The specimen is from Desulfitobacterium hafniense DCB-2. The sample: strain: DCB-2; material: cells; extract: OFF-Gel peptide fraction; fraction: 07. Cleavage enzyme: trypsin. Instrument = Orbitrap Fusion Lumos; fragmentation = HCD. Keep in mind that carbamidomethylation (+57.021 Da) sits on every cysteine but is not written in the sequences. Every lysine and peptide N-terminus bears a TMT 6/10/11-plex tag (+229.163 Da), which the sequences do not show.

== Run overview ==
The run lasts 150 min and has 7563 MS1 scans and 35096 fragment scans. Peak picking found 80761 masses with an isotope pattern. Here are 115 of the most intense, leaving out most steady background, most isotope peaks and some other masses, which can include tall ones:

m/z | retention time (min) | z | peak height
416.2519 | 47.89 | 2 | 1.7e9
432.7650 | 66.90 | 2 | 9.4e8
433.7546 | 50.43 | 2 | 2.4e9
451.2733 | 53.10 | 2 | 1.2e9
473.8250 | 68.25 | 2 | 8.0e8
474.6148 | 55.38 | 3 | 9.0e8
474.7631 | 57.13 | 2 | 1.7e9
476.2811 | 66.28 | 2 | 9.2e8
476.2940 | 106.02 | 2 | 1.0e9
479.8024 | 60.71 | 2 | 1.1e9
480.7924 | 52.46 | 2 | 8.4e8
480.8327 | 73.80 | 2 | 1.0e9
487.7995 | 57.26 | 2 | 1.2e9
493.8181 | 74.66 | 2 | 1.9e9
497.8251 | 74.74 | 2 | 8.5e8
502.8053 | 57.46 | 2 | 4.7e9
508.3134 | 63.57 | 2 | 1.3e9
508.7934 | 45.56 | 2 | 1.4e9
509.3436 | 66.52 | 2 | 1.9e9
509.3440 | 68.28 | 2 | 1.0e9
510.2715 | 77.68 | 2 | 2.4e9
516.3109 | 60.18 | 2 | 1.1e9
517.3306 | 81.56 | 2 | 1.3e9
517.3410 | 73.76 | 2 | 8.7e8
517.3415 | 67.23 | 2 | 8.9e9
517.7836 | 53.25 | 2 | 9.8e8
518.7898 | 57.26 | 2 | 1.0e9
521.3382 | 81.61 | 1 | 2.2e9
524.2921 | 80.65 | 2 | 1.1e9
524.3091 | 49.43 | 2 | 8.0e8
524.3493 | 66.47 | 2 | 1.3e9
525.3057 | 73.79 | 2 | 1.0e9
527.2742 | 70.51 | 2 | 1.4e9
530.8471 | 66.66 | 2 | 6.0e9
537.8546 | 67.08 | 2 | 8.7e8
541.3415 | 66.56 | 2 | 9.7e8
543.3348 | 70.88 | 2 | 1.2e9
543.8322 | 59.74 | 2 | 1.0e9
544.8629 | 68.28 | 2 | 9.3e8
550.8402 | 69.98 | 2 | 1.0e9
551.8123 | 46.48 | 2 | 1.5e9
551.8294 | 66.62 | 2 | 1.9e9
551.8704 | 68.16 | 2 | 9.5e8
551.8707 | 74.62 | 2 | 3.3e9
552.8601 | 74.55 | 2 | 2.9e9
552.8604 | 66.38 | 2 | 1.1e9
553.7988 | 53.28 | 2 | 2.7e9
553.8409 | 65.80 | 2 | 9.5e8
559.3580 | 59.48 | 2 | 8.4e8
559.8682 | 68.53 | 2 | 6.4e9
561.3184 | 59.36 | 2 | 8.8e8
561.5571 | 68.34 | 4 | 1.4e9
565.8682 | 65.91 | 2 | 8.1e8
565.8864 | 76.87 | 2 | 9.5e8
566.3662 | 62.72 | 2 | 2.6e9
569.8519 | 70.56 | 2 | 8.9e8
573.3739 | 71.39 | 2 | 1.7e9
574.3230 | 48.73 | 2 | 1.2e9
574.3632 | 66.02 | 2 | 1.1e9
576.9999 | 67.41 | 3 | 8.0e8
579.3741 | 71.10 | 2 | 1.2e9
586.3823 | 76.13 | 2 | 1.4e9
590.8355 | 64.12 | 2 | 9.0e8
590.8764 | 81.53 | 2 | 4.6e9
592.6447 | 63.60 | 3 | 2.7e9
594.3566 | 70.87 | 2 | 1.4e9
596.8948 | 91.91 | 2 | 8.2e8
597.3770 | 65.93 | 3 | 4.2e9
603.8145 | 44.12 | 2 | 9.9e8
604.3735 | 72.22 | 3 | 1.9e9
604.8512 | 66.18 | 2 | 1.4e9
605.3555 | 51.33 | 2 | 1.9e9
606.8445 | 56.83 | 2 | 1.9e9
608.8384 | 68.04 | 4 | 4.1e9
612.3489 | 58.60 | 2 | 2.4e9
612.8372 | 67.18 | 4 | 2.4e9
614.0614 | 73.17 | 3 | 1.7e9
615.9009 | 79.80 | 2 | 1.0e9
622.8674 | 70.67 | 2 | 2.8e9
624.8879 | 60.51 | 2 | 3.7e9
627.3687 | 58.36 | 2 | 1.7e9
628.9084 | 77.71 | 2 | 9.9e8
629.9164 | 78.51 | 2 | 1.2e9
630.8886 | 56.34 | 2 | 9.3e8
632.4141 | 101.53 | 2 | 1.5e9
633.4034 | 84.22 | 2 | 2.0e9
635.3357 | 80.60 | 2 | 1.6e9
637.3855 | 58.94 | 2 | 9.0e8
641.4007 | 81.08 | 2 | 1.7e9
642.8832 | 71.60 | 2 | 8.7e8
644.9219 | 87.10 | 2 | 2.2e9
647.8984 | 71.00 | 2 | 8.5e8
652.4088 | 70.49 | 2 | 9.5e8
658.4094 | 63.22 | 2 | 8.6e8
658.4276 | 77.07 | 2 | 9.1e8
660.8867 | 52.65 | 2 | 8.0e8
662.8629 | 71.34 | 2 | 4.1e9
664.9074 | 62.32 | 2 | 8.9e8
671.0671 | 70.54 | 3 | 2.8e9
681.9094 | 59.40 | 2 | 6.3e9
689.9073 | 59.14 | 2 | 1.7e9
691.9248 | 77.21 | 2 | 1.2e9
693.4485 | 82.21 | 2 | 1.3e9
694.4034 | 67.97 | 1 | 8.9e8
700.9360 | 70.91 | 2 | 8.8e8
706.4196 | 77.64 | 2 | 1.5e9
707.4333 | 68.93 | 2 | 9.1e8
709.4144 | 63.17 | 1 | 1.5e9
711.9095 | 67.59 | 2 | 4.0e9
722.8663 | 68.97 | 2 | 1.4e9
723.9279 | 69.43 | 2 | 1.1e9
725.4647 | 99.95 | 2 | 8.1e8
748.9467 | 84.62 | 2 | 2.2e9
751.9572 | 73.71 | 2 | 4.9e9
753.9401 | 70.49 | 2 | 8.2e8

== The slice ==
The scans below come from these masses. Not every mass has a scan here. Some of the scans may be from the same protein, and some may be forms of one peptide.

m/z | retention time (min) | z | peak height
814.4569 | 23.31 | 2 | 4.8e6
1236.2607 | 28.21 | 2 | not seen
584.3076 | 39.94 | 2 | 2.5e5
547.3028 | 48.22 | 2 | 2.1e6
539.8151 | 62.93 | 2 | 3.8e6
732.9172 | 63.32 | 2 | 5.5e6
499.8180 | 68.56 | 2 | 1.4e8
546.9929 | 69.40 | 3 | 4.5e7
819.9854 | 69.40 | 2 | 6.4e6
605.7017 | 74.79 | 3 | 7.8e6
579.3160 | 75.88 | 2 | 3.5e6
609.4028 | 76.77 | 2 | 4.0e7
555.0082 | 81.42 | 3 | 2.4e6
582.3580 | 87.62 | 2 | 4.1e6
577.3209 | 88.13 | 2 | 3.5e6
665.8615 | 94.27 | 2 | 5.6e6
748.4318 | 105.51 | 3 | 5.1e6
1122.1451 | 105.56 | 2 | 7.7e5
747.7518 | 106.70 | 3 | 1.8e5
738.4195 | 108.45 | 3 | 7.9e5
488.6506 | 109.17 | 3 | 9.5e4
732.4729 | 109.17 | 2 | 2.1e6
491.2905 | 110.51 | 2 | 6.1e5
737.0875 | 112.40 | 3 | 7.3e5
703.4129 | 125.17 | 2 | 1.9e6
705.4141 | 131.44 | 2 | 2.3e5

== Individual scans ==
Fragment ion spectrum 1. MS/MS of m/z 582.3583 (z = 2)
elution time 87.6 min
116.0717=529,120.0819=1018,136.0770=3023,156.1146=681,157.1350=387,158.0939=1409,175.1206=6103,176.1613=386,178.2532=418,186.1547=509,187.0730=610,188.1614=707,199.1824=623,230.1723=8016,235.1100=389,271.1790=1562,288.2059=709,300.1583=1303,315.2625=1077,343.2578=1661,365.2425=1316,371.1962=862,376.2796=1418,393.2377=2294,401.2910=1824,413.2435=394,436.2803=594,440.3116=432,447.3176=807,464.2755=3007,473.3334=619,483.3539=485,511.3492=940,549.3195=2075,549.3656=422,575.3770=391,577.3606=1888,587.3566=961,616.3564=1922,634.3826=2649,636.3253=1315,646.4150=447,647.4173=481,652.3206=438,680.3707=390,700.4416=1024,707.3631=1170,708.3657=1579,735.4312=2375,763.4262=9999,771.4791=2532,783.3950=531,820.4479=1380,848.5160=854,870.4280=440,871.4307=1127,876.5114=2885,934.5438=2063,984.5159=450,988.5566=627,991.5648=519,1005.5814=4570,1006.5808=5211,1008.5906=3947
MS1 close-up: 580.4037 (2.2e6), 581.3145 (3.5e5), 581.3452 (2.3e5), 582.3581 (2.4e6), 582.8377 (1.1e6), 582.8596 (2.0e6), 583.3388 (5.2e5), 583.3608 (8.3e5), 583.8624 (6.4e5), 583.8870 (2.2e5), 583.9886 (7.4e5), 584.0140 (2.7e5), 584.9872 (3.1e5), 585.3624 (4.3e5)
Best hit: YAIGEIIR
Match confidence: very strong, 99%
Runners-up: none close
Peak identities:
| m/z | ion |
|---|---|
| 175.1206 | y1 |
| 288.2059 | y2 |
| 401.2910 | y3 |
| 587.3566 | y5 |
| 700.4416 | y6 |
| 771.4791 | y7 |
| 393.2377 | b1 |
| 464.2755 | b2 |
| 577.3606 | b3 |
| 634.3826 | b4 |
| 763.4262 | b5 |
| 876.5114 | b6 |
| 158.0939 | y1-NH3 |
| 271.1790 | y2-NH3 |
| 365.2425 | a1 |
| 436.2803 | a2 |
| 549.3656 | a3 |
| 735.4312 | a5 |
| 848.5160 | a6 |
| 187.0730 | int GE |
| 300.1583 | int IGE |
| 371.1962 | int AIGE |
| 413.2435 | int IGEI |
| 136.0770 | imm(Y) |
| 230.1723 | cleaved tag |

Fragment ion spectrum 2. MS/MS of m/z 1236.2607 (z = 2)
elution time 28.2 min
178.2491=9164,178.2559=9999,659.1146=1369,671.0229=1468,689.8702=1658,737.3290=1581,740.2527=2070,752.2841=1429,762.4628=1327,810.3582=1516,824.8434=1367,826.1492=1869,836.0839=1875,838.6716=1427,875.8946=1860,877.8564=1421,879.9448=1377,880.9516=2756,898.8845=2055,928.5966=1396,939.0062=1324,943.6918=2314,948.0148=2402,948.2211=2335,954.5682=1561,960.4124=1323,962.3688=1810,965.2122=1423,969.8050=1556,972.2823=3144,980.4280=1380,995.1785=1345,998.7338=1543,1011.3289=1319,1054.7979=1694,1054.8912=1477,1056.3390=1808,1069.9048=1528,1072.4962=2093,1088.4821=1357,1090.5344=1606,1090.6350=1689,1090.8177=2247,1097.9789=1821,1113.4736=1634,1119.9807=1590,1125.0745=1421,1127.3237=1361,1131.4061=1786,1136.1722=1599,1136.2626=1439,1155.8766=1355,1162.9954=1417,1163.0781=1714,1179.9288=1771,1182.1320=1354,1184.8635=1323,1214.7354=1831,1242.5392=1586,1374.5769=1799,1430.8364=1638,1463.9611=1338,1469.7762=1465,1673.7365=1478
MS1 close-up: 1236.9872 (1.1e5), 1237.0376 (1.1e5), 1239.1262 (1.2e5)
Best hit: no confident match

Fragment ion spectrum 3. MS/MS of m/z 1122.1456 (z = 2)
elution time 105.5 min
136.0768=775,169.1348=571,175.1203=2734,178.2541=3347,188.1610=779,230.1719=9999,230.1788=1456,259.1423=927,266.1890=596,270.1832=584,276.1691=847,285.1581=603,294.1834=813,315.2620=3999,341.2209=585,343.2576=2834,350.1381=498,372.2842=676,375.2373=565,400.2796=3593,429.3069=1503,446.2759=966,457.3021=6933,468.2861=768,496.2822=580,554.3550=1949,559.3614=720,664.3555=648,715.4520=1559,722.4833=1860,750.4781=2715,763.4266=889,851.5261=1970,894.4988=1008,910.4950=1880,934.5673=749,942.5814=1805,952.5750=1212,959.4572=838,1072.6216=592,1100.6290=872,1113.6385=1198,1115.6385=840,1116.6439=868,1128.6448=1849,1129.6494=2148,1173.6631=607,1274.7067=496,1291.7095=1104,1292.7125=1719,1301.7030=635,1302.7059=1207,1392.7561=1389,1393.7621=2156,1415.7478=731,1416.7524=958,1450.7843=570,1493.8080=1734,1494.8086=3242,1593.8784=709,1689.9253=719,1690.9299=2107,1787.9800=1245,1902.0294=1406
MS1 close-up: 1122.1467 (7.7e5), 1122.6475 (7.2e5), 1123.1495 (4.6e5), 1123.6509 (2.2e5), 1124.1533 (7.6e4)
Best hit: LGGPPVTTYGENIGVLAVTR
Match confidence: very strong, 99%
Runners-up: none close
Peak identities:
| m/z | ion |
|---|---|
| 175.1203 | y1 |
| 276.1691 | y2 |
| 375.2373 | y3 |
| 446.2759 | y4 |
| 559.3614 | y5 |
| 715.4520 | y7 |
| 942.5814 | y9 |
| 1128.6448 | y11 |
| 1291.7095 | y12 |
| 1392.7561 | y13 |
| 1493.8080 | y14 |
| 1689.9253 | y16 |
| 343.2576 | b1 |
| 400.2796 | b2 |
| 457.3021 | b3 |
| 554.3550 | b4 |
| 750.4781 | b6 |
| 851.5261 | b7 |
| 952.5750 | b8 |
| 1115.6385 | b9 |
| 1301.7030 | b11 |
| 1415.7478 | b12 |
| 259.1423 | y2-NH3 |
| 934.5673 | b8-H2O |
| 315.2620 | a1 |
| 372.2842 | a2 |
| 429.3069 | a3 |
| 722.4833 | a6 |
| 1113.6385 | precursor-NH3++ |
| 270.1832 | int IGV |
| 285.1581 | int NIG |
| 294.1834 | int PPV |
| 341.2209 | int GVLA |
| 350.1381 | int YGE |
| 496.2822 | int PPVTT |
| 136.0768 | imm(Y) |
| 230.1719 | cleaved tag |
| 1116.6439 | b9 isotope |
| 1129.6494 | y11 isotope |
| 1292.7125 | y12 isotope |
| 1393.7621 | y13 isotope |
| 1416.7524 | b12 isotope |

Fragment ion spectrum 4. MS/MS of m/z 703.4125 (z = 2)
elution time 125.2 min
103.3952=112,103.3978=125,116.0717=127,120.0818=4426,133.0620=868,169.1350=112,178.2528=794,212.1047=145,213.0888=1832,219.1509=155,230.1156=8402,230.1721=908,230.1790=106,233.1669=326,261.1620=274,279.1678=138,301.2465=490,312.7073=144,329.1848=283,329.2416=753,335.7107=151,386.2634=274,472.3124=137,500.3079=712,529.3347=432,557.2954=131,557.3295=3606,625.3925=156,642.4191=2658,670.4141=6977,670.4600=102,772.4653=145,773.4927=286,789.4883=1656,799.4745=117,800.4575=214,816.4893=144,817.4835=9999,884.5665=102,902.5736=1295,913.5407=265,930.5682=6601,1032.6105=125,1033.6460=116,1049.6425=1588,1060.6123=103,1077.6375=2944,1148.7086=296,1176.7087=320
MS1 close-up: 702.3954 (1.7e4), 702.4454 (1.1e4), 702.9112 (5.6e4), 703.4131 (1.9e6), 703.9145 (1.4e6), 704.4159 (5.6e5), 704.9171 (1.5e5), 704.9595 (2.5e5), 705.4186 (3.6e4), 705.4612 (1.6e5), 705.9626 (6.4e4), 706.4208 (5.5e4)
Best hit: VGNGIFLFVPN
Match confidence: very strong, 99%
Runners-up: none close
Peak identities:
| m/z | ion |
|---|---|
| 133.0620 | y1 |
| 230.1156 | y2 |
| 329.1848 | y3 |
| 329.2416 | b1 |
| 386.2634 | b2 |
| 500.3079 | b3 |
| 557.3295 | b4 |
| 670.4141 | b5 |
| 817.4835 | b6 |
| 930.5682 | b7 |
| 1077.6375 | b8 |
| 1176.7087 | b9 |
| 212.1047 | y2-H2O |
| 213.0888 | y2-NH3 |
| 799.4745 | b6-H2O |
| 800.4575 | b6-NH3 |
| 913.5407 | b7-NH3 |
| 1060.6123 | b8-NH3 |
| 301.2465 | a1 |
| 472.3124 | a3 |
| 529.3347 | a4 |
| 642.4191 | a5 |
| 789.4883 | a6 |
| 902.5736 | a7 |
| 1049.6425 | a8 |
| 1148.7086 | a9 |
| 233.1669 | int IF-CO |
| 261.1620 | int IF |
| 120.0818 | imm(F) |
| 230.1721 | cleaved tag |

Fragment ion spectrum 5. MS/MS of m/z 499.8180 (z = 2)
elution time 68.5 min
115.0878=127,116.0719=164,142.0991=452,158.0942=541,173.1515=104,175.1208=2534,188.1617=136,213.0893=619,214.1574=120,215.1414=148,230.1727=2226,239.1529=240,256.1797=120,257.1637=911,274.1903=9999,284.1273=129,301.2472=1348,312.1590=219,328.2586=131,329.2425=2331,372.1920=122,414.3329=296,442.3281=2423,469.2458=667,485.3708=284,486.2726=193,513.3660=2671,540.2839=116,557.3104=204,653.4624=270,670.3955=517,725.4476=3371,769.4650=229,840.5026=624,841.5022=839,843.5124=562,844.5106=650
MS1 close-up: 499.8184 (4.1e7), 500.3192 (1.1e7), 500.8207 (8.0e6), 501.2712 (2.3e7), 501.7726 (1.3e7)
Best hit: VLAPDVR
Match confidence: very strong, 99%
Runners-up: none close
Peak identities:
| m/z | ion |
|---|---|
| 175.1208 | y1 |
| 274.1903 | y2 |
| 486.2726 | y4 |
| 557.3104 | y5 |
| 670.3955 | y6 |
| 329.2425 | b1 |
| 442.3281 | b2 |
| 513.3660 | b3 |
| 725.4476 | b5 |
| 158.0942 | y1-NH3 |
| 256.1797 | y2-H2O |
| 257.1637 | y2-NH3 |
| 372.1920 | y3-NH3 |
| 469.2458 | y4-NH3 |
| 540.2839 | y5-NH3 |
| 301.2472 | a1 |
| 414.3329 | a2 |
| 485.3708 | a3 |
| 213.0893 | int PD |
| 284.1273 | int APD |
| 312.1590 | int PDV |
| 230.1727 | cleaved tag |

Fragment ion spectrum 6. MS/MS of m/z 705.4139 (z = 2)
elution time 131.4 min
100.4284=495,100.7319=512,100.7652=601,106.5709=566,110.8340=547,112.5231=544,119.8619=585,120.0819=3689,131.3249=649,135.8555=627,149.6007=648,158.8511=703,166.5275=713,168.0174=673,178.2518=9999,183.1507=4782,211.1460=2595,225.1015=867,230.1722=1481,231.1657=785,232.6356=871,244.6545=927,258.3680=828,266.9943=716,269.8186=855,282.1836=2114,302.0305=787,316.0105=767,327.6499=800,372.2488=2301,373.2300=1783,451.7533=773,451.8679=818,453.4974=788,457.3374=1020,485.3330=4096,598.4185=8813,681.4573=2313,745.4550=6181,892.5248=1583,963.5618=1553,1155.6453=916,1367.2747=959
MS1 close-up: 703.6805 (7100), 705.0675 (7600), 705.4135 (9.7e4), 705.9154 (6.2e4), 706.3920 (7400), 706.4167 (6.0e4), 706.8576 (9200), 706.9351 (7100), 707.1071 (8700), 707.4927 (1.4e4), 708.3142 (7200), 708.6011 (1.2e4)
Best hit: AAILM[+15.9949]FAPLAF
Match confidence: very strong, 99%
Runners-up: none close
Peak identities:
| m/z | ion |
|---|---|
| 372.2488 | b2 |
| 485.3330 | b3 |
| 598.4185 | b4 |
| 745.4550 | b5 |
| 892.5248 | b6 |
| 963.5618 | b7 |
| 681.4573 | b5-CH4SO |
| 457.3374 | a3 |
| 282.1836 | int APL |
| 120.0819 | imm(F) |
| 230.1722 | cleaved tag |

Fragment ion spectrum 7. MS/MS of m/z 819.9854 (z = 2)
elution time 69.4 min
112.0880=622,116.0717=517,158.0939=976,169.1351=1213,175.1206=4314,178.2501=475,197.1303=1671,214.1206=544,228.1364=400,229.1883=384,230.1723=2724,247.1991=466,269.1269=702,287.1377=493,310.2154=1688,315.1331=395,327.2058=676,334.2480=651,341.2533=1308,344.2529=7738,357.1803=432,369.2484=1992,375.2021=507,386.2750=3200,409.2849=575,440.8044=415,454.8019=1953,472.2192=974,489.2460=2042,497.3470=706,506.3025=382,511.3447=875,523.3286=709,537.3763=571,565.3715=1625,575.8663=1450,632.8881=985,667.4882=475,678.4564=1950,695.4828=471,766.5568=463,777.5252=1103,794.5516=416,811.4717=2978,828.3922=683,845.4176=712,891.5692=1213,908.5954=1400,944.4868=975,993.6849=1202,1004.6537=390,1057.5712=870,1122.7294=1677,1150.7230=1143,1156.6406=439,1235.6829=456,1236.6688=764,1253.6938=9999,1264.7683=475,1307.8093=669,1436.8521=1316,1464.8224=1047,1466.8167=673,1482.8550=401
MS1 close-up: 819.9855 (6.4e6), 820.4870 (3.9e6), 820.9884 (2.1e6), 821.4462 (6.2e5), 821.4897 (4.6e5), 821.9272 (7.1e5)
Best hit: RPVIVNLENAER
Match confidence: very strong, 99%
Runners-up: none close
Peak identities:
| m/z | ion |
|---|---|
| 175.1206 | y1 |
| 375.2021 | y3 |
| 489.2460 | y4 |
| 845.4176 | y7 |
| 944.4868 | y8 |
| 1057.5712 | y9 |
| 1156.6406 | y10 |
| 1253.6938 | y11 |
| 386.2750 | b1 |
| 695.4828 | b4 |
| 794.5516 | b5 |
| 908.5954 | b6 |
| 454.8019 | b6++ |
| 511.3447 | b7++ |
| 1150.7230 | b8 |
| 575.8663 | b8++ |
| 1264.7683 | b9 |
| 632.8881 | b9++ |
| 158.0939 | y1-NH3 |
| 287.1377 | y2-NH3 |
| 472.2192 | y4-NH3 |
| 828.3922 | y7-NH3 |
| 1235.6829 | y11-H2O |
| 1236.6688 | y11-NH3 |
| 565.3715 | b3-NH3 |
| 678.4564 | b4-NH3 |
| 777.5252 | b5-NH3 |
| 891.5692 | b6-NH3 |
| 1004.6537 | b7-NH3 |
| 667.4882 | a4 |
| 766.5568 | a5 |
| 1122.7294 | a8 |
| 811.4717 | precursor-NH3++ |
| 169.1351 | int PV-CO |
| 197.1303 | int PV |
| 214.1206 | int VN |
| 228.1364 | int NL |
| 310.2154 | int PVI |
| 315.1331 | int ENA |
| 327.2058 | int IVN |
| 357.1803 | int NLE |
| 409.2849 | int PVIV |
| 523.3286 | int PVIVN |
| 112.0880 | imm(R-NH3) |
| 230.1723 | cleaved tag |

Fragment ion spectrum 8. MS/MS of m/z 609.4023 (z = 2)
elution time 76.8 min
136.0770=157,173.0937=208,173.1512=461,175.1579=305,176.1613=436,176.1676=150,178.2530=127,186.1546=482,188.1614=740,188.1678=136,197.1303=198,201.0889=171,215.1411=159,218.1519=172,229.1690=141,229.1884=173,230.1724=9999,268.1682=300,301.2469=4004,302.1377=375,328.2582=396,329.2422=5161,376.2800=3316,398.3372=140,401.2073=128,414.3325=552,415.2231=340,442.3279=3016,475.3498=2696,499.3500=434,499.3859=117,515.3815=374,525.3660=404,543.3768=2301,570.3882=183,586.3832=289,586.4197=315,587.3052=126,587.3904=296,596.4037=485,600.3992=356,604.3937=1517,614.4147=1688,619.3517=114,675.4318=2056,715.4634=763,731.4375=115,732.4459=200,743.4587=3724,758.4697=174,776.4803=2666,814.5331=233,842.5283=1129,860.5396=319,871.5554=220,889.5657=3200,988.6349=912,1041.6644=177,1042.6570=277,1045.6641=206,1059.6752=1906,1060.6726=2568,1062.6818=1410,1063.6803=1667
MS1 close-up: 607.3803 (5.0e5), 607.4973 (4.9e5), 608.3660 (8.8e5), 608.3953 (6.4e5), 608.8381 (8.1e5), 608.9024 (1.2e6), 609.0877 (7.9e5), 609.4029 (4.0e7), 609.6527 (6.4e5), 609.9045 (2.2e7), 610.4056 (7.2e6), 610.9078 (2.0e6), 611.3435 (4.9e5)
Best hit: VLTAEVK
Match confidence: very strong, 99%
Runners-up: none close
Peak identities:
| m/z | ion |
|---|---|
| 376.2800 | y1 |
| 475.3498 | y2 |
| 604.3937 | y3 |
| 675.4318 | y4 |
| 776.4803 | y5 |
| 889.5657 | y6 |
| 329.2422 | b1 |
| 442.3279 | b2 |
| 543.3768 | b3 |
| 614.4147 | b4 |
| 743.4587 | b5 |
| 842.5283 | b6 |
| 586.3832 | y3-H2O |
| 758.4697 | y5-H2O |
| 871.5554 | y6-H2O |
| 525.3660 | b3-H2O |
| 596.4037 | b4-H2O |
| 301.2469 | a1 |
| 414.3325 | a2 |
| 515.3815 | a3 |
| 586.4197 | a4 |
| 715.4634 | a5 |
| 814.5331 | a6 |
| 600.3992 | precursor-H2O++ |
| 173.0937 | int TA |
| 197.1303 | int LT-H2O |
| 201.0889 | int AE |
| 215.1411 | int LT |
| 302.1377 | int TAE |
| 401.2073 | int TAEV |
| 415.2231 | int LTAE |
| 230.1724 | cleaved tag |

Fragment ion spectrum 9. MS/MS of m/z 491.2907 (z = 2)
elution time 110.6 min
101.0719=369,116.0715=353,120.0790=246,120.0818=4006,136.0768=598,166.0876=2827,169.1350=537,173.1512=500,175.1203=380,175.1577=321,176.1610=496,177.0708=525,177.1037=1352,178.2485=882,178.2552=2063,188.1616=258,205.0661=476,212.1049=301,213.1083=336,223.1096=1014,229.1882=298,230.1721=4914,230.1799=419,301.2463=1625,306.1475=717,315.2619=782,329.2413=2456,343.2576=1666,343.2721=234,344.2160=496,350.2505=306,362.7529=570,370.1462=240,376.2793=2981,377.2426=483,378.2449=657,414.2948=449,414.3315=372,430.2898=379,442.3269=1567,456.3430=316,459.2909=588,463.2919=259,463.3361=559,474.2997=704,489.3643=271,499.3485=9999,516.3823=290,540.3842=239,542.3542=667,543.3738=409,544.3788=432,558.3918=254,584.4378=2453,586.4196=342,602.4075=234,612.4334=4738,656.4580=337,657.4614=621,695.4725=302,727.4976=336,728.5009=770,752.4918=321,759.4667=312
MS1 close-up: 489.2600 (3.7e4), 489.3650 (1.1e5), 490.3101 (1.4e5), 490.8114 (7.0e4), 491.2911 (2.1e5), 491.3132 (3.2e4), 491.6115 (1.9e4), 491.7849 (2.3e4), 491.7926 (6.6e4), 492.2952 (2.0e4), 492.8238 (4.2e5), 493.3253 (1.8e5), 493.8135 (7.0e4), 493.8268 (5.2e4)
Best hit: VIGIM[+15.9949]GF
Match confidence: very strong, 99%
Runners-up: none close
Peak identities:
| m/z | ion |
|---|---|
| 166.0876 | y1 |
| 223.1096 | y2 |
| 370.1462 | y3 |
| 329.2413 | b1 |
| 442.3269 | b2 |
| 499.3485 | b3 |
| 612.4334 | b4 |
| 759.4667 | b5 |
| 306.1475 | y3-CH4SO |
| 695.4725 | b5-CH4SO |
| 752.4918 | b6-CH4SO |
| 301.2463 | a1 |
| 414.3315 | a2 |
| 584.4378 | a4 |
| 459.2909 | precursor-CH4SO++ |
| 177.0708 | int M[+15.9949]G-CO |
| 205.0661 | int M[+15.9949]G |
| 120.0818 | imm(F) |
| 230.1721 | cleaved tag |

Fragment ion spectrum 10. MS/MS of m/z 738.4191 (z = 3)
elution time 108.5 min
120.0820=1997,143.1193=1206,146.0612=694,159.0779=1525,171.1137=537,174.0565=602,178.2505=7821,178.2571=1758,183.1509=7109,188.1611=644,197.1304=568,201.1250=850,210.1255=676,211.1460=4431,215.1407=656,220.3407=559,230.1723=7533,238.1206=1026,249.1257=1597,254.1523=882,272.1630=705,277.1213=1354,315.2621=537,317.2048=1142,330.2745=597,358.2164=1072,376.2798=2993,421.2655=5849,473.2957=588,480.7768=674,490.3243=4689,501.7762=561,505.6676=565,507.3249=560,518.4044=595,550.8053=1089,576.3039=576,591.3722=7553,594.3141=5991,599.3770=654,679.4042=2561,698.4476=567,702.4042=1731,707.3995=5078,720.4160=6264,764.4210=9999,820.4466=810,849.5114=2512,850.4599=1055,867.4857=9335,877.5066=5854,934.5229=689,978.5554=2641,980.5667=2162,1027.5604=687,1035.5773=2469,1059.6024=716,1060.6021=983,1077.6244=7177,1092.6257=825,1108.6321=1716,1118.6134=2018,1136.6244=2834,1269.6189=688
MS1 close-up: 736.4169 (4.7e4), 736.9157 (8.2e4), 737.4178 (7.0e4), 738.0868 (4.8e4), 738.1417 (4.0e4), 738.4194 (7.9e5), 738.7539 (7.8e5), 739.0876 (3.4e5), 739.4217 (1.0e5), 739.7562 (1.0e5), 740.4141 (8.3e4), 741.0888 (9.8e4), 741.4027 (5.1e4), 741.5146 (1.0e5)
Best hit: SSW[+3.9949]IGLTGTPIFETNK
Match confidence: strong, 90%
Runners-up: none close
Peak identities:
| m/z | ion |
|---|---|
| 376.2798 | y1 |
| 490.3243 | y2 |
| 591.3722 | y3 |
| 720.4160 | y4 |
| 867.4857 | y5 |
| 980.5667 | y6 |
| 1077.6244 | y7 |
| 317.2048 | b1 |
| 594.3141 | b3 |
| 707.3995 | b4 |
| 764.4210 | b5 |
| 877.5066 | b6 |
| 978.5554 | b7 |
| 1035.5773 | b8 |
| 1136.6244 | b9 |
| 473.2957 | y2-NH3 |
| 702.4042 | y4-H2O |
| 850.4599 | y5-NH3 |
| 1060.6021 | y7-NH3 |
| 576.3039 | b3-H2O |
| 1118.6134 | b9-H2O |
| 679.4042 | a4 |
| 849.5114 | a6 |
| 1108.6321 | a9 |
| 143.1193 | int IG-CO |
| 159.0779 | int TG |
| 171.1137 | int IG |
| 183.1509 | int PI-CO |
| 197.1304 | int LT-H2O |
| 211.1460 | int PI |
| 215.1407 | int LT |
| 249.1257 | int FE-CO |
| 254.1523 | int GLT-H2O |
| 272.1630 | int GLT |
| 277.1213 | int FE |
| 358.2164 | int PIF |
| 120.0820 | imm(F) |
| 230.1723 | cleaved tag |

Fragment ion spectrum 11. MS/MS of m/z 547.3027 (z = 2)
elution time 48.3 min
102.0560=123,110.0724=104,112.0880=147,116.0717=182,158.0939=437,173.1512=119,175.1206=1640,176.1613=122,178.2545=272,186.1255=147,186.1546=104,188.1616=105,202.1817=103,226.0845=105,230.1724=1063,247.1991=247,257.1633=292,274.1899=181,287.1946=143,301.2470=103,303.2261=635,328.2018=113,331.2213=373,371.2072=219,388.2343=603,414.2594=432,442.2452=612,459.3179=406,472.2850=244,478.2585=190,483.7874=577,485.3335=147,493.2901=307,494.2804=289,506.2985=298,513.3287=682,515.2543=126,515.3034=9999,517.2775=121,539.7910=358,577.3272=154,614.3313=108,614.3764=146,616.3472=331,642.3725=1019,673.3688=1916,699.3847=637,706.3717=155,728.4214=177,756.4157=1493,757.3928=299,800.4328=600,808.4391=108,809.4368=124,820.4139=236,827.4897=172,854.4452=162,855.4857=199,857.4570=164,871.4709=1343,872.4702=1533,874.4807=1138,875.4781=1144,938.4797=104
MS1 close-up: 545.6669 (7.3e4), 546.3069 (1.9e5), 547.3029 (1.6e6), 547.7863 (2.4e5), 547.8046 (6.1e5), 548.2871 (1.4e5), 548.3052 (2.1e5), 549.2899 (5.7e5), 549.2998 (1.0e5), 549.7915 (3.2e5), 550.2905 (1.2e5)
Best hit: TM[+15.9949]VENVR
Match confidence: very strong, 99%
Runners-up: none close
Peak identities:
| m/z | ion |
|---|---|
| 175.1206 | y1 |
| 274.1899 | y2 |
| 388.2343 | y3 |
| 517.2775 | y4 |
| 616.3472 | y5 |
| 331.2213 | b1 |
| 478.2585 | b2 |
| 577.3272 | b3 |
| 706.3717 | b4 |
| 820.4139 | b5 |
| 158.0939 | y1-NH3 |
| 257.1633 | y2-NH3 |
| 371.2072 | y3-NH3 |
| 699.3847 | y6-CH4SO |
| 414.2594 | b2-CH4SO |
| 513.3287 | b3-CH4SO |
| 642.3725 | b4-CH4SO |
| 756.4157 | b5-CH4SO |
| 855.4857 | b6-CH4SO |
| 303.2261 | a1 |
| 515.3034 | precursor-CH4SO++ |
| 102.0560 | imm(E) |
| 112.0880 | imm(R-NH3) |
| 230.1724 | cleaved tag |

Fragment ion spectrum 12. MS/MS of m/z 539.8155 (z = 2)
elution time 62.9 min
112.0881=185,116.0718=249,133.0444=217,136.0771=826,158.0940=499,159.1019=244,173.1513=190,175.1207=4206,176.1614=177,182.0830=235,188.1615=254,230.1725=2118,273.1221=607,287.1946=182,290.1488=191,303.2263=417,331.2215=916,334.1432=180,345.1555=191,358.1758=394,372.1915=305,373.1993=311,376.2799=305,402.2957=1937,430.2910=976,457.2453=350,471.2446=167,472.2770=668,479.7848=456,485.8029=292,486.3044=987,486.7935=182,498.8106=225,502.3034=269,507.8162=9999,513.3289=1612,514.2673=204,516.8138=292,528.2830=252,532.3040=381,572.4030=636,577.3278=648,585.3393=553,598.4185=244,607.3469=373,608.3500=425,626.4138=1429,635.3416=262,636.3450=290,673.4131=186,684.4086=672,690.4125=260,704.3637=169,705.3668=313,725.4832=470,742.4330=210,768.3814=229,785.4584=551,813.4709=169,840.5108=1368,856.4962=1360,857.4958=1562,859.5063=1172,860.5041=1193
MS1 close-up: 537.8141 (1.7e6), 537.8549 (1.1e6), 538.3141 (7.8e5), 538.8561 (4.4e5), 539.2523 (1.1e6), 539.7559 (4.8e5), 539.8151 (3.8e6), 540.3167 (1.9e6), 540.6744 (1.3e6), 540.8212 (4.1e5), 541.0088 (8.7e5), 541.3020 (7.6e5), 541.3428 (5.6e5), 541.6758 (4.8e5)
Best hit: TVM[+15.9949]IVDR
Match confidence: very strong, 99%
Runners-up: none close
Peak identities:
| m/z | ion |
|---|---|
| 175.1207 | y1 |
| 290.1488 | y2 |
| 502.3034 | y4 |
| 331.2215 | b1 |
| 430.2910 | b2 |
| 577.3278 | b3 |
| 690.4125 | b4 |
| 158.0940 | y1-NH3 |
| 273.1221 | y2-NH3 |
| 372.1915 | y3-NH3 |
| 585.3393 | y5-CH4SO |
| 684.4086 | y6-CH4SO |
| 513.3289 | b3-CH4SO |
| 626.4138 | b4-CH4SO |
| 725.4832 | b5-CH4SO |
| 840.5108 | b6-CH4SO |
| 303.2263 | a1 |
| 402.2957 | a2 |
| 507.8162 | precursor-CH4SO++ |
| 112.0881 | imm(R-NH3) |
| 230.1725 | cleaved tag |

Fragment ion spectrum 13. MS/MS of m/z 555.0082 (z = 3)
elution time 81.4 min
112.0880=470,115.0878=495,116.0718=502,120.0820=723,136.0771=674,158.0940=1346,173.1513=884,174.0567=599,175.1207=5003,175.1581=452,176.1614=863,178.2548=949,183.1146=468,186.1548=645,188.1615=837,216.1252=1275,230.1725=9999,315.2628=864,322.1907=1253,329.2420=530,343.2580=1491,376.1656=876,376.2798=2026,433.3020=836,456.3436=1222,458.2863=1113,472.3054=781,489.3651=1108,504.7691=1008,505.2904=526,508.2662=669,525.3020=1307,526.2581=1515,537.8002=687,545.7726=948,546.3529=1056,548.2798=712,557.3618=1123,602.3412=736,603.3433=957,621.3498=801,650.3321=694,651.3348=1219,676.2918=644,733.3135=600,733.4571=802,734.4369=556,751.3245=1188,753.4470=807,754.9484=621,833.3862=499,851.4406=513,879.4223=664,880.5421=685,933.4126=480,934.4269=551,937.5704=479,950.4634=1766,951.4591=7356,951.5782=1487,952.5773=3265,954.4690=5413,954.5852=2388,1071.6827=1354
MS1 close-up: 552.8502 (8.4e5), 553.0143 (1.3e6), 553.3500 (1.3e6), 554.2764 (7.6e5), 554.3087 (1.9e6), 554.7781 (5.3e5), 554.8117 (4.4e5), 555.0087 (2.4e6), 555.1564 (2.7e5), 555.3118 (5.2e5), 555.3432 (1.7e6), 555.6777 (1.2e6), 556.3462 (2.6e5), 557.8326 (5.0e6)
Best hit: KIENLGVEFR
Match confidence: strong, 90%
Runners-up: none close
Peak identities:
| m/z | ion |
|---|---|
| 175.1207 | y1 |
| 322.1907 | y2 |
| 472.3054 | b4++ |
| 557.3618 | b6++ |
| 158.0940 | y1-NH3 |
| 112.0880 | imm(R-NH3) |
| 120.0820 | imm(F) |
| 230.1725 | cleaved tag |

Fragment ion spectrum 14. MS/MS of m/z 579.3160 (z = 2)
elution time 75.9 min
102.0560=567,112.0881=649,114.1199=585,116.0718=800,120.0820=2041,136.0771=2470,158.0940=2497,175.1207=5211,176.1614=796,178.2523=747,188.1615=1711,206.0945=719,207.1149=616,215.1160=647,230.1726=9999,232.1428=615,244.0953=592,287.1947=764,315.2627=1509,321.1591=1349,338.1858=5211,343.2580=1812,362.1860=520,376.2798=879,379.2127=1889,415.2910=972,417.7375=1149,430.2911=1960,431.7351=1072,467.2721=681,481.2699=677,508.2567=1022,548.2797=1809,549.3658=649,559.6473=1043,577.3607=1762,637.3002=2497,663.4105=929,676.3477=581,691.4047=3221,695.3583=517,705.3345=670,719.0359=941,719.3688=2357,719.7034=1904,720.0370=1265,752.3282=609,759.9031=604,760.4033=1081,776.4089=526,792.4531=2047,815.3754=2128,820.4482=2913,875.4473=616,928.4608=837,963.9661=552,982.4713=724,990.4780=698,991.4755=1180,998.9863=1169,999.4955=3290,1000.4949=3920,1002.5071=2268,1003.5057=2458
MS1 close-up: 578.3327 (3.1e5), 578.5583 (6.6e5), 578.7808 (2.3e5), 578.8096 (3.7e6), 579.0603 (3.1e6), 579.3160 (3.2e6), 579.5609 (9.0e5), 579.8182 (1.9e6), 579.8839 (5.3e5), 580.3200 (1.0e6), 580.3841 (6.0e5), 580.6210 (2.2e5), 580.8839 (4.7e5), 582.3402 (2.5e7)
Best hit: ISFNEYR
Match confidence: very strong, 99%
Runners-up: none close
Peak identities:
| m/z | ion |
|---|---|
| 175.1207 | y1 |
| 338.1858 | y2 |
| 815.3754 | y6 |
| 343.2580 | b1 |
| 430.2911 | b2 |
| 577.3607 | b3 |
| 691.4047 | b4 |
| 820.4482 | b5 |
| 158.0940 | y1-NH3 |
| 321.1591 | y2-NH3 |
| 315.2627 | a1 |
| 549.3658 | a3 |
| 663.4105 | a4 |
| 792.4531 | a5 |
| 102.0560 | imm(E) |
| 112.0881 | imm(R-NH3) |
| 120.0820 | imm(F) |
| 136.0771 | imm(Y) |
| 230.1726 | cleaved tag |

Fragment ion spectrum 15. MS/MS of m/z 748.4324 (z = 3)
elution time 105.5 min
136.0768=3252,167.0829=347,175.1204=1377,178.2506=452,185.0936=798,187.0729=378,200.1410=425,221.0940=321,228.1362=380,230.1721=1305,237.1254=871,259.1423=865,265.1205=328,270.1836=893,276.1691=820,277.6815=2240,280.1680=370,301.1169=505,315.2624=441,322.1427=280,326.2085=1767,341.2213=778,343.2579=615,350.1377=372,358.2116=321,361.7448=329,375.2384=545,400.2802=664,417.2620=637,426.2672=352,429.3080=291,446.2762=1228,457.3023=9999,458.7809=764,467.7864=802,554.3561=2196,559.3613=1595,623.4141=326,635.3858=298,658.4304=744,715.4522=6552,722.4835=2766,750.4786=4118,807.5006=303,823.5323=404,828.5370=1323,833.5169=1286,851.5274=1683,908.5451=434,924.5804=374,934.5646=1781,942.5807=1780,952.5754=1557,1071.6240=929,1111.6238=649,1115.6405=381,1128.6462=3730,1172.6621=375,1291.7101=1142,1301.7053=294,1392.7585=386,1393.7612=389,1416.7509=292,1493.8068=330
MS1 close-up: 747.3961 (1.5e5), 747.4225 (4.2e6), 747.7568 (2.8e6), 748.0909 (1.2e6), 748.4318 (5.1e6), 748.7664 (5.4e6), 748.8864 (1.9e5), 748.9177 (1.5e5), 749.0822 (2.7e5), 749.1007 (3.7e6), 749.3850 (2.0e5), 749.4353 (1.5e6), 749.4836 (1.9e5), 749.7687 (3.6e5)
The same neutral mass as scan 3, at another charge and at about the same time. Shared peaks include scan 3's y4, y5, y7, y9, y11, y12, y13 and y14.
Best hit: LGGPPVTTYGENIGVLAVTR
Match confidence: very strong, 99%
Runners-up: none close
Peak identities:
| m/z | ion |
|---|---|
| 175.1204 | y1 |
| 276.1691 | y2 |
| 375.2384 | y3 |
| 446.2762 | y4 |
| 559.3613 | y5 |
| 658.4304 | y6 |
| 715.4522 | y7 |
| 828.5370 | y8 |
| 942.5807 | y9 |
| 1071.6240 | y10 |
| 1128.6462 | y11 |
| 1291.7101 | y12 |
| 1392.7585 | y13 |
| 1493.8068 | y14 |
| 343.2579 | b1 |
| 400.2802 | b2 |
| 457.3023 | b3 |
| 554.3561 | b4 |
| 750.4786 | b6 |
| 851.5274 | b7 |
| 952.5754 | b8 |
| 1115.6405 | b9 |
| 1172.6621 | b10 |
| 1301.7053 | b11 |
| 259.1423 | y2-NH3 |
| 358.2116 | y3-NH3 |
| 1111.6238 | y11-NH3 |
| 833.5169 | b7-H2O |
| 934.5646 | b8-H2O |
| 315.2624 | a1 |
| 429.3080 | a3 |
| 722.4835 | a6 |
| 823.5323 | a7 |
| 924.5804 | a8 |
| 187.0729 | int GE |
| 200.1410 | int NI-CO |
| 221.0940 | int YG |
| 228.1362 | int NI |
| 237.1254 | int TY-CO |
| 265.1205 | int TY |
| 270.1836 | int IGV |
| 301.1169 | int GEN |
| 322.1427 | int TYG |
| 341.2213 | int GVLA |
| 350.1377 | int YGE |
| 136.0768 | imm(Y) |
| 230.1721 | cleaved tag |
| 1393.7612 | y13 isotope |

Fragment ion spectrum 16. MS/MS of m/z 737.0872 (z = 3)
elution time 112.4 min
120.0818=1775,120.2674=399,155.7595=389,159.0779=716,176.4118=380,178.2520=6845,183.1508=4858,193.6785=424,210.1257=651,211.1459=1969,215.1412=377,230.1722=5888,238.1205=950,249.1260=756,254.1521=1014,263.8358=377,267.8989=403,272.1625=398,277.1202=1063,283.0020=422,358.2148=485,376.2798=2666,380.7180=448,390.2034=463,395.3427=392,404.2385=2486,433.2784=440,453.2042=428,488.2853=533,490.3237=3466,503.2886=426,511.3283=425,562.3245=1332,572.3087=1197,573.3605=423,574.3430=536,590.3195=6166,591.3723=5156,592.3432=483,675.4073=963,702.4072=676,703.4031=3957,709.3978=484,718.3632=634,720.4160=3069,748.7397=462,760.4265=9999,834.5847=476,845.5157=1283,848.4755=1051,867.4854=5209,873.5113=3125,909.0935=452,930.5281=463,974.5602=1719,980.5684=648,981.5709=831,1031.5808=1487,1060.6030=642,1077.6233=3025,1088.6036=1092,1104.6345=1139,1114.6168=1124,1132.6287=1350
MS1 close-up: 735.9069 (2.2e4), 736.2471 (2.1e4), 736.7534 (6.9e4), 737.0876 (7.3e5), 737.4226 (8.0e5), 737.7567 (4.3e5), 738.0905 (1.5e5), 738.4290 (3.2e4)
Against scan 10, this peptide measures about 4.00 Da lighter. Recurring here: scan 10's y1, y2, y3, y4, y5, y6 and y7. Moved by the same mass: scan 10's b3 to 590.3195, b4 to 703.4031, b5 to 760.4265, b6 to 873.5113, b7 to 974.5602.
Best hit: SSWIGLTGTPIFETNK
Match confidence: very strong, 99%
Runners-up: none close
Peak identities:
| m/z | ion |
|---|---|
| 376.2798 | y1 |
| 490.3237 | y2 |
| 591.3723 | y3 |
| 720.4160 | y4 |
| 867.4854 | y5 |
| 980.5684 | y6 |
| 1077.6233 | y7 |
| 404.2385 | b2 |
| 590.3195 | b3 |
| 703.4031 | b4 |
| 760.4265 | b5 |
| 873.5113 | b6 |
| 974.5602 | b7 |
| 1031.5808 | b8 |
| 1132.6287 | b9 |
| 573.3605 | y3-H2O |
| 574.3430 | y3-NH3 |
| 702.4072 | y4-H2O |
| 1060.6030 | y7-NH3 |
| 572.3087 | b3-H2O |
| 1114.6168 | b9-H2O |
| 562.3245 | a3 |
| 675.4073 | a4 |
| 845.5157 | a6 |
| 1104.6345 | a9 |
| 159.0779 | int TG |
| 183.1508 | int PI-CO |
| 211.1459 | int PI |
| 215.1412 | int LT |
| 249.1260 | int FE-CO |
| 254.1521 | int GLT-H2O |
| 272.1625 | int GLT |
| 277.1202 | int FE |
| 358.2148 | int PIF |
| 390.2034 | int IFE |
| 120.0818 | imm(F) |
| 230.1722 | cleaved tag |

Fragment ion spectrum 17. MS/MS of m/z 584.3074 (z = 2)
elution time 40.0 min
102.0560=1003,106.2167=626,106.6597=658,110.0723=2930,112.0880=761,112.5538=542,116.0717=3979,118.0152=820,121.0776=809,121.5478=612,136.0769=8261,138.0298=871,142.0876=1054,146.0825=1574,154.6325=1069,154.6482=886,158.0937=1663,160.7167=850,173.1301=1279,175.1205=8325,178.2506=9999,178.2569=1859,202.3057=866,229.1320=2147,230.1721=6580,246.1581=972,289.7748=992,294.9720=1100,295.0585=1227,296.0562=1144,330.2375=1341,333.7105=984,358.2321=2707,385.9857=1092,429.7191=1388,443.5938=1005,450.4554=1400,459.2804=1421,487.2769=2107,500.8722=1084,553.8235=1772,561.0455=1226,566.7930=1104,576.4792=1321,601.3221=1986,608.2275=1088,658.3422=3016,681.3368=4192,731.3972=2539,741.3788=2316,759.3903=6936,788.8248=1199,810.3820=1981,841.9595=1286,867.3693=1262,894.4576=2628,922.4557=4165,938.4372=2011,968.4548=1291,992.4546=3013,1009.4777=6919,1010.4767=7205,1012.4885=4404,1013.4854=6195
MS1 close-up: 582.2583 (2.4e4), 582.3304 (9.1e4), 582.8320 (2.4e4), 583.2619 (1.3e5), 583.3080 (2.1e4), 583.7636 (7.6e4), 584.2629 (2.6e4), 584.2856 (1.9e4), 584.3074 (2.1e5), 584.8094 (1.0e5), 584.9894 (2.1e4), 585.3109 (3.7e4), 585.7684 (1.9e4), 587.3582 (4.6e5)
Best hit: QENGTYAR
Match confidence: very strong, 99%
Runners-up: none close
Peak identities:
| m/z | ion |
|---|---|
| 175.1205 | y1 |
| 246.1581 | y2 |
| 681.3368 | y6 |
| 810.3820 | y7 |
| 358.2321 | b1 |
| 487.2769 | b2 |
| 601.3221 | b3 |
| 658.3422 | b4 |
| 759.3903 | b5 |
| 922.4557 | b6 |
| 158.0937 | y1-NH3 |
| 229.1320 | y2-NH3 |
| 741.3788 | b5-H2O |
| 330.2375 | a1 |
| 459.2804 | a2 |
| 731.3972 | a5 |
| 894.4576 | a6 |
| 102.0560 | imm(E) |
| 112.0880 | imm(R-NH3) |
| 136.0769 | imm(Y) |
| 230.1721 | cleaved tag |

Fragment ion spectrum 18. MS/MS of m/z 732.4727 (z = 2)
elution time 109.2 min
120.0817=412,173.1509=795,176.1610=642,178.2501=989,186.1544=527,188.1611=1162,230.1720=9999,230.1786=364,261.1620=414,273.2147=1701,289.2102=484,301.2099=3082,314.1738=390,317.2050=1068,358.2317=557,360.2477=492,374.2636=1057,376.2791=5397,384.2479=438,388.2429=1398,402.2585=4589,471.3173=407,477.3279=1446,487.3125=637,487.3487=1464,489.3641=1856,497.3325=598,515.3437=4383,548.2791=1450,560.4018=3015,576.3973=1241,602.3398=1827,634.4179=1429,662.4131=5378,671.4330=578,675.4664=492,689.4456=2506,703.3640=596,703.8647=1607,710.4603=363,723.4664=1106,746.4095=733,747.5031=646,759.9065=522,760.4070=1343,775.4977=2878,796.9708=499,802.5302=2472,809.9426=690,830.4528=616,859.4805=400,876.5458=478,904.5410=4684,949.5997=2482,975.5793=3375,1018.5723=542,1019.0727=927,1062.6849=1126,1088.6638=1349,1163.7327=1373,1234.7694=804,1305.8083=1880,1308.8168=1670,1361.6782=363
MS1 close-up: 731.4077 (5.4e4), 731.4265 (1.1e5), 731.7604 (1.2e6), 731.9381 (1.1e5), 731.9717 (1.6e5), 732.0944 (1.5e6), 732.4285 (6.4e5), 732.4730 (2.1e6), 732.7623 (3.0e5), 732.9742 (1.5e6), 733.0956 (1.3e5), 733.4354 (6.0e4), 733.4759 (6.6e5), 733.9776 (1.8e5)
Best hit: ATLFIEAIK
Match confidence: very strong, 99%
Runners-up: none close
Peak identities:
| m/z | ion |
|---|---|
| 376.2791 | y1 |
| 489.3641 | y2 |
| 560.4018 | y3 |
| 689.4456 | y4 |
| 802.5302 | y5 |
| 949.5997 | y6 |
| 1062.6849 | y7 |
| 1163.7327 | y8 |
| 301.2099 | b1 |
| 402.2585 | b2 |
| 515.3437 | b3 |
| 662.4131 | b4 |
| 775.4977 | b5 |
| 904.5410 | b6 |
| 975.5793 | b7 |
| 1088.6638 | b8 |
| 671.4330 | y4-H2O |
| 384.2479 | b2-H2O |
| 497.3325 | b3-H2O |
| 273.2147 | a1 |
| 374.2636 | a2 |
| 487.3487 | a3 |
| 634.4179 | a4 |
| 747.5031 | a5 |
| 876.5458 | a6 |
| 723.4664 | precursor-H2O++ |
| 261.1620 | int LF |
| 314.1738 | int IEA |
| 120.0817 | imm(F) |
| 230.1720 | cleaved tag |

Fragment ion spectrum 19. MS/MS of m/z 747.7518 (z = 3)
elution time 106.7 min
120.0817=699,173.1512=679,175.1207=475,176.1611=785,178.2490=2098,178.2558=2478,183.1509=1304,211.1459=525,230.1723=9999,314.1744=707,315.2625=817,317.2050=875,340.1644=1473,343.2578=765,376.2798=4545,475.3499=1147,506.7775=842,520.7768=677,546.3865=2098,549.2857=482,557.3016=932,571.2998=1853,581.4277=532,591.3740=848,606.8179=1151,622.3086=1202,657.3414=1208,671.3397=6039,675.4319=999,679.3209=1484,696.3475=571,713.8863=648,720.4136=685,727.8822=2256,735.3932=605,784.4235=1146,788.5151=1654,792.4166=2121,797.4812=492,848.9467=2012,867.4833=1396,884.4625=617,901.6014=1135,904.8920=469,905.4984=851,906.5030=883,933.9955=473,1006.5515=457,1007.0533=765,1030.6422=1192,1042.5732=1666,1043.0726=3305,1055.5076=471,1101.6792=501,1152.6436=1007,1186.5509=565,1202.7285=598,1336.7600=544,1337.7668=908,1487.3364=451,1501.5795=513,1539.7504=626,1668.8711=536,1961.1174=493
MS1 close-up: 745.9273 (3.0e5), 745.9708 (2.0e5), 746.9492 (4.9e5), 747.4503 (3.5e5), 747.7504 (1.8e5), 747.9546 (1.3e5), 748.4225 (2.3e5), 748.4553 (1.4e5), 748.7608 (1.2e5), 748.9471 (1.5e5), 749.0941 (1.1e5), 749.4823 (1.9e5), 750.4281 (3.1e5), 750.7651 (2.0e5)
Against scan 16, the neutral mass is about 31.99 Da heavier. Recurring here: scan 16's y1, y3, y4 and y5. Shifted by that mass: scan 16's b3 to 622.3086, b4 to 735.3932, b5 to 792.4166, b6 to 905.4984, b7 to 1006.5515.
Best hit: SSW[+31.9898]IGLTGTPIFETNK
Match confidence: strong, 90%
Runners-up: none close
Peak identities:
| m/z | ion |
|---|---|
| 376.2798 | y1 |
| 591.3740 | y3 |
| 720.4136 | y4 |
| 867.4833 | y5 |
| 317.2050 | b1 |
| 622.3086 | b3 |
| 735.3932 | b4 |
| 792.4166 | b5 |
| 905.4984 | b6 |
| 1006.5515 | b7 |
| 120.0817 | imm(F) |
| 230.1723 | cleaved tag |
| 906.5030 | b6 isotope |

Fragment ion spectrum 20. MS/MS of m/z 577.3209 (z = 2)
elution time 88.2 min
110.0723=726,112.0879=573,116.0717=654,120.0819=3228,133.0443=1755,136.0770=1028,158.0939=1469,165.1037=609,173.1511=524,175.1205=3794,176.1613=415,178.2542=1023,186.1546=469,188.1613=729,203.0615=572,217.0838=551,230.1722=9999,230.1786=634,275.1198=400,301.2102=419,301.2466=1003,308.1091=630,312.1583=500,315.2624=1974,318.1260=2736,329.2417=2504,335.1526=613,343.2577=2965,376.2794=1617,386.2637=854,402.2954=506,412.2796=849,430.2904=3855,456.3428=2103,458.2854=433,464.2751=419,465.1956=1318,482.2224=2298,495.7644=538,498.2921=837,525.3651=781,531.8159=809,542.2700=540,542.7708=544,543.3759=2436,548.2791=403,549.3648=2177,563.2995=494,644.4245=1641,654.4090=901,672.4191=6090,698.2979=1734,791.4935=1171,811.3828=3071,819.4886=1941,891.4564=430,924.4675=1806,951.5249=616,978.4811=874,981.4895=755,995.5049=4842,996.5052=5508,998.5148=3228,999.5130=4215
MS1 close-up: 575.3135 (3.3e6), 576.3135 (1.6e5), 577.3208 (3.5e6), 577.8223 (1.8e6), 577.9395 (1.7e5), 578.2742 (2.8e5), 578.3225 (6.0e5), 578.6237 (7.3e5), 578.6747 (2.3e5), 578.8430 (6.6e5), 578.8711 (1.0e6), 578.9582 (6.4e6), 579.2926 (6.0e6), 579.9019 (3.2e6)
Best hit: LLSEFCR
Match confidence: very strong, 99%
Runners-up: none close
Peak identities:
| m/z | ion |
|---|---|
| 175.1205 | y1 |
| 335.1526 | y2 |
| 482.2224 | y3 |
| 698.2979 | y5 |
| 811.3828 | y6 |
| 343.2577 | b1 |
| 456.3428 | b2 |
| 543.3759 | b3 |
| 672.4191 | b4 |
| 819.4886 | b5 |
| 158.0939 | y1-NH3 |
| 318.1260 | y2-NH3 |
| 465.1956 | y3-NH3 |
| 525.3651 | b3-H2O |
| 654.4090 | b4-H2O |
| 315.2624 | a1 |
| 644.4245 | a4 |
| 791.4935 | a5 |
| 112.0879 | imm(R-NH3) |
| 120.0819 | imm(F) |
| 133.0443 | imm(C(cam)) |
| 230.1722 | cleaved tag |

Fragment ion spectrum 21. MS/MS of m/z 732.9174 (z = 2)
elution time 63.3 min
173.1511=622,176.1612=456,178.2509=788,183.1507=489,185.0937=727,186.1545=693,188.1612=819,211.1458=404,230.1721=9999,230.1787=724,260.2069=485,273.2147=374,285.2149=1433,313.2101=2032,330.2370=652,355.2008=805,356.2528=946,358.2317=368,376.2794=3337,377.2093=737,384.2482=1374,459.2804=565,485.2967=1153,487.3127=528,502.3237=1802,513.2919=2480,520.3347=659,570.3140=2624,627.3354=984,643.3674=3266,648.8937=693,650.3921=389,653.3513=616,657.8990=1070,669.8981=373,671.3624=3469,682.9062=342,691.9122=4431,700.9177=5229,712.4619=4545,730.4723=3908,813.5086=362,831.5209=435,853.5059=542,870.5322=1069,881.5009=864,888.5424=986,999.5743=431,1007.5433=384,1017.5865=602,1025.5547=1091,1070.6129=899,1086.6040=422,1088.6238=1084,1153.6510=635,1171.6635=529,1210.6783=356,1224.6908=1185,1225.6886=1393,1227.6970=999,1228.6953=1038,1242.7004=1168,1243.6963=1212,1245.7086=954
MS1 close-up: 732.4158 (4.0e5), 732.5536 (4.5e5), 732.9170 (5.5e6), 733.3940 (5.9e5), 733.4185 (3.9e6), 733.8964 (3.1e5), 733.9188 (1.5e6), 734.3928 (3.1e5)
Best hit: M[+15.9949]AEGTP[+15.9949]LQK
Match confidence: weak, 60%
Runners-up: none close
Peak identities:
| m/z | ion |
|---|---|
| 376.2794 | y1 |
| 730.4723 | y4 |
| 831.5209 | y5 |
| 888.5424 | y6 |
| 1017.5865 | y7 |
| 1088.6238 | y8 |
| 377.2093 | b1 |
| 487.3127 | y2-NH3 |
| 712.4619 | y4-H2O |
| 813.5086 | y5-H2O |
| 870.5322 | y6-H2O |
| 999.5743 | y7-H2O |
| 1070.6129 | y8-H2O |
| 384.2482 | b2-CH4SO |
| 513.2919 | b3-CH4SO |
| 570.3140 | b4-CH4SO |
| 671.3624 | b5-CH4SO |
| 1025.5547 | b8-CH4SO |
| 700.9177 | precursor-CH4SO++ |
| 230.1721 | cleaved tag |

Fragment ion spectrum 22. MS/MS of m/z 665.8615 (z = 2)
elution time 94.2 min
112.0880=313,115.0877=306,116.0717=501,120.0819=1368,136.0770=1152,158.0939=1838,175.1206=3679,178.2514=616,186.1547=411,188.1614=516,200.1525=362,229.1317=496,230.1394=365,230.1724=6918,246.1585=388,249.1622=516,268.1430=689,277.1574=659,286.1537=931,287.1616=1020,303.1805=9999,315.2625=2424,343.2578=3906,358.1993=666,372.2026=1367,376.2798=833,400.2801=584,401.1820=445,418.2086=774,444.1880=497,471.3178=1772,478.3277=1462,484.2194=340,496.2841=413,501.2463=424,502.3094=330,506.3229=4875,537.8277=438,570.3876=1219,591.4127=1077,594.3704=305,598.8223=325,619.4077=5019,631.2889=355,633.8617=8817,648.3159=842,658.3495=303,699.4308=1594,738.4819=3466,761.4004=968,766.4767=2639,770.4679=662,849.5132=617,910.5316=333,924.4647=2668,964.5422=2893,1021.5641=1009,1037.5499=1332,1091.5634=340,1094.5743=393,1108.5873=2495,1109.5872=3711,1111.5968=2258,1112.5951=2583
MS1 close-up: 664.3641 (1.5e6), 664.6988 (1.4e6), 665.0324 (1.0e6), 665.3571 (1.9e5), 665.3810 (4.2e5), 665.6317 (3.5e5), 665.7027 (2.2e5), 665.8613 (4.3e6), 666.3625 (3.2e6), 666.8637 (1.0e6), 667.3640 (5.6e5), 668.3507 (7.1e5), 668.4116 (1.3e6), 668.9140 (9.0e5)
Best hit: LYLFM[+15.9949]DGAR
Match confidence: very strong, 99%
Runners-up: none close
Peak identities:
| m/z | ion |
|---|---|
| 175.1206 | y1 |
| 246.1585 | y2 |
| 303.1805 | y3 |
| 418.2086 | y4 |
| 343.2578 | b1 |
| 506.3229 | b2 |
| 619.4077 | b3 |
| 766.4767 | b4 |
| 158.0939 | y1-NH3 |
| 229.1317 | y2-NH3 |
| 286.1537 | y3-NH3 |
| 401.1820 | y4-NH3 |
| 501.2463 | y5-CH4SO |
| 648.3159 | y6-CH4SO |
| 761.4004 | y7-CH4SO |
| 924.4647 | y8-CH4SO |
| 849.5132 | b5-CH4SO |
| 964.5422 | b6-CH4SO |
| 1021.5641 | b7-CH4SO |
| 315.2625 | a1 |
| 478.3277 | a2 |
| 591.4127 | a3 |
| 738.4819 | a4 |
| 633.8617 | precursor-CH4SO++ |
| 249.1622 | int YL-CO |
| 277.1574 | int YL |
| 112.0880 | imm(R-NH3) |
| 120.0819 | imm(F) |
| 136.0770 | imm(Y) |
| 230.1724 | cleaved tag |

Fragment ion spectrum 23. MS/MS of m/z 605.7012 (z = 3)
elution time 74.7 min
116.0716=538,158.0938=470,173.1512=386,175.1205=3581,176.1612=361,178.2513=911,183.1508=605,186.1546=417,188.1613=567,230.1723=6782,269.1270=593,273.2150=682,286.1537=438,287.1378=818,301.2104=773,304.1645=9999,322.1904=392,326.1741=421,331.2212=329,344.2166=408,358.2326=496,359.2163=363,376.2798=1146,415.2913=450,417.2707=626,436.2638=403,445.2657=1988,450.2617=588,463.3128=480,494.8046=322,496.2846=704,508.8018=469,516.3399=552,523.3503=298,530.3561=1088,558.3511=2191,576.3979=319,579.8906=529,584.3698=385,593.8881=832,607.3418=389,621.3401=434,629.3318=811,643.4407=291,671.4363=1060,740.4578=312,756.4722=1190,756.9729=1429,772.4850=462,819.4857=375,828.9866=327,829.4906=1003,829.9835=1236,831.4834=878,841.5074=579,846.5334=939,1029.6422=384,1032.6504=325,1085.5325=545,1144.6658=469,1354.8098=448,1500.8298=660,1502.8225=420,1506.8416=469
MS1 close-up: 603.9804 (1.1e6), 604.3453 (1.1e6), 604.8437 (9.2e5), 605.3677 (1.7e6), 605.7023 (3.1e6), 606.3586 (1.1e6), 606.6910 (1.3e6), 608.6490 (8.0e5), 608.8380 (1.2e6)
Best hit: AGSLITGKPIDER
Match confidence: very strong, 99%
Runners-up: none close
Peak identities:
| m/z | ion |
|---|---|
| 175.1205 | y1 |
| 304.1645 | y2 |
| 629.3318 | y5 |
| 1144.6658 | y8 |
| 301.2104 | b1 |
| 358.2326 | b2 |
| 445.2657 | b3 |
| 558.3511 | b4 |
| 671.4363 | b5 |
| 772.4850 | b6 |
| 593.8881 | b8++ |
| 756.4722 | b11++ |
| 158.0938 | y1-NH3 |
| 286.1537 | y2-H2O |
| 287.1378 | y2-NH3 |
| 273.2150 | a1 |
| 417.2707 | a3 |
| 530.3561 | a4 |
| 643.4407 | a5 |
| 326.1741 | int PID |
| 415.2913 | int GK |
| 516.3399 | int TGK |
| 230.1723 | cleaved tag |
| 756.9729 | b11++ isotope |

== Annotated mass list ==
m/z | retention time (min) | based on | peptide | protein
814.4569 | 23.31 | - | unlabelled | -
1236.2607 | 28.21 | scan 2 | unlabelled | -
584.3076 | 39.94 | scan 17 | QENGTYAR | Type I restriction enzyme endonuclease subunit (B8FSI0)
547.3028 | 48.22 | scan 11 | TM[+15.9949]VENVR | Type I restriction enzyme endonuclease subunit (B8FSI0)
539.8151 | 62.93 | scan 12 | TVM[+15.9949]IVDR | Type I restriction enzyme endonuclease subunit (B8FSI0)
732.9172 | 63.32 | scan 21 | M[+15.9949]AEGTP[+15.9949]LQK (uncertain) | Short-chain dehydrogenase/reductase SDR (B8G2K9), if the peptide is right
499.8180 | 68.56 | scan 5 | VLAPDVR | Short-chain dehydrogenase/reductase SDR (B8G2K9)
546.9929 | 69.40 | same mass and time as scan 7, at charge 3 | RPVIVNLENAER | sepF
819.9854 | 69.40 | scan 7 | RPVIVNLENAER | sepF
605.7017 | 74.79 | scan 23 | AGSLITGKPIDER | Type I restriction enzyme endonuclease subunit (B8FSI0)
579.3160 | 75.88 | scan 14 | ISFNEYR | Type I restriction enzyme endonuclease subunit (B8FSI0)
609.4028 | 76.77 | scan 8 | VLTAEVK | Threonine aldolase (B8FZR7)
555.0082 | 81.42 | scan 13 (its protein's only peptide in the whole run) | KIENLGVEFR | FAD-dependent pyridine nucleotide-disulphide oxidoreductase (B8FWR9) (rests on one peptide)
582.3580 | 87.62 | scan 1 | YAIGEIIR | Type I restriction enzyme endonuclease subunit (B8FSI0)
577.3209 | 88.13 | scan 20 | LLSEFCR | Threonine aldolase (B8FZR7)
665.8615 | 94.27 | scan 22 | LYLFM[+15.9949]DGAR | Threonine aldolase (B8FZR7)
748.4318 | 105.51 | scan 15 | LGGPPVTTYGENIGVLAVTR | Uracil-xanthine permease (B8FS84)
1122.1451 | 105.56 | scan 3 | LGGPPVTTYGENIGVLAVTR | Uracil-xanthine permease (B8FS84)
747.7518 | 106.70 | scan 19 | SSW[+31.9898]IGLTGTPIFETNK | Type I restriction enzyme endonuclease subunit (B8FSI0)
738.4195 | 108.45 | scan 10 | SSW[+3.9949]IGLTGTPIFETNK | Type I restriction enzyme endonuclease subunit (B8FSI0)
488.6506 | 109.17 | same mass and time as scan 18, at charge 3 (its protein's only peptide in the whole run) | ATLFIEAIK | Iron-containing alcohol dehydrogenase (B8FSK3) (rests on one peptide)
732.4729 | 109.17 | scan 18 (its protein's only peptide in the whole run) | ATLFIEAIK | Iron-containing alcohol dehydrogenase (B8FSK3) (rests on one peptide)
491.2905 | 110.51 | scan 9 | VIGIM[+15.9949]GF | sepF
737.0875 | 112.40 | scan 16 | SSWIGLTGTPIFETNK | Type I restriction enzyme endonuclease subunit (B8FSI0)
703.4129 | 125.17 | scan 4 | VGNGIFLFVPN | sepF
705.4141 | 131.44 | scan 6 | AAILM[+15.9949]FAPLAF | Uracil-xanthine permease (B8FS84)

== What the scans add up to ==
- Scans 1, 10, 11, 12, 14, 16, 17, 19 and 23: 7 peptides of Type I restriction enzyme endonuclease subunit (Dhaf_3955, B8FSI0). These scans cover residues 316-322, 434-449, 451-458, 594-606, 739-745, 941-948 and 963-969 of its 1042 residues.
- Scans 3, 6 and 15: 2 peptides of Uracil-xanthine permease (Dhaf_3856, B8FS84). These scans cover residues 227-237 and 281-300 of its 414 residues.
- Scans 4, 7 and 9: 3 peptides of Cell division protein SepF (sepF, Q24TG6). These scans cover residues 10-16, 83-94 and 118-128 of its 151 residues.
- Scans 8, 20 and 22: 3 peptides of Threonine aldolase (Dhaf_1081, B8FZR7). These scans cover residues 102-108, 154-160 and 164-172 of its 344 residues.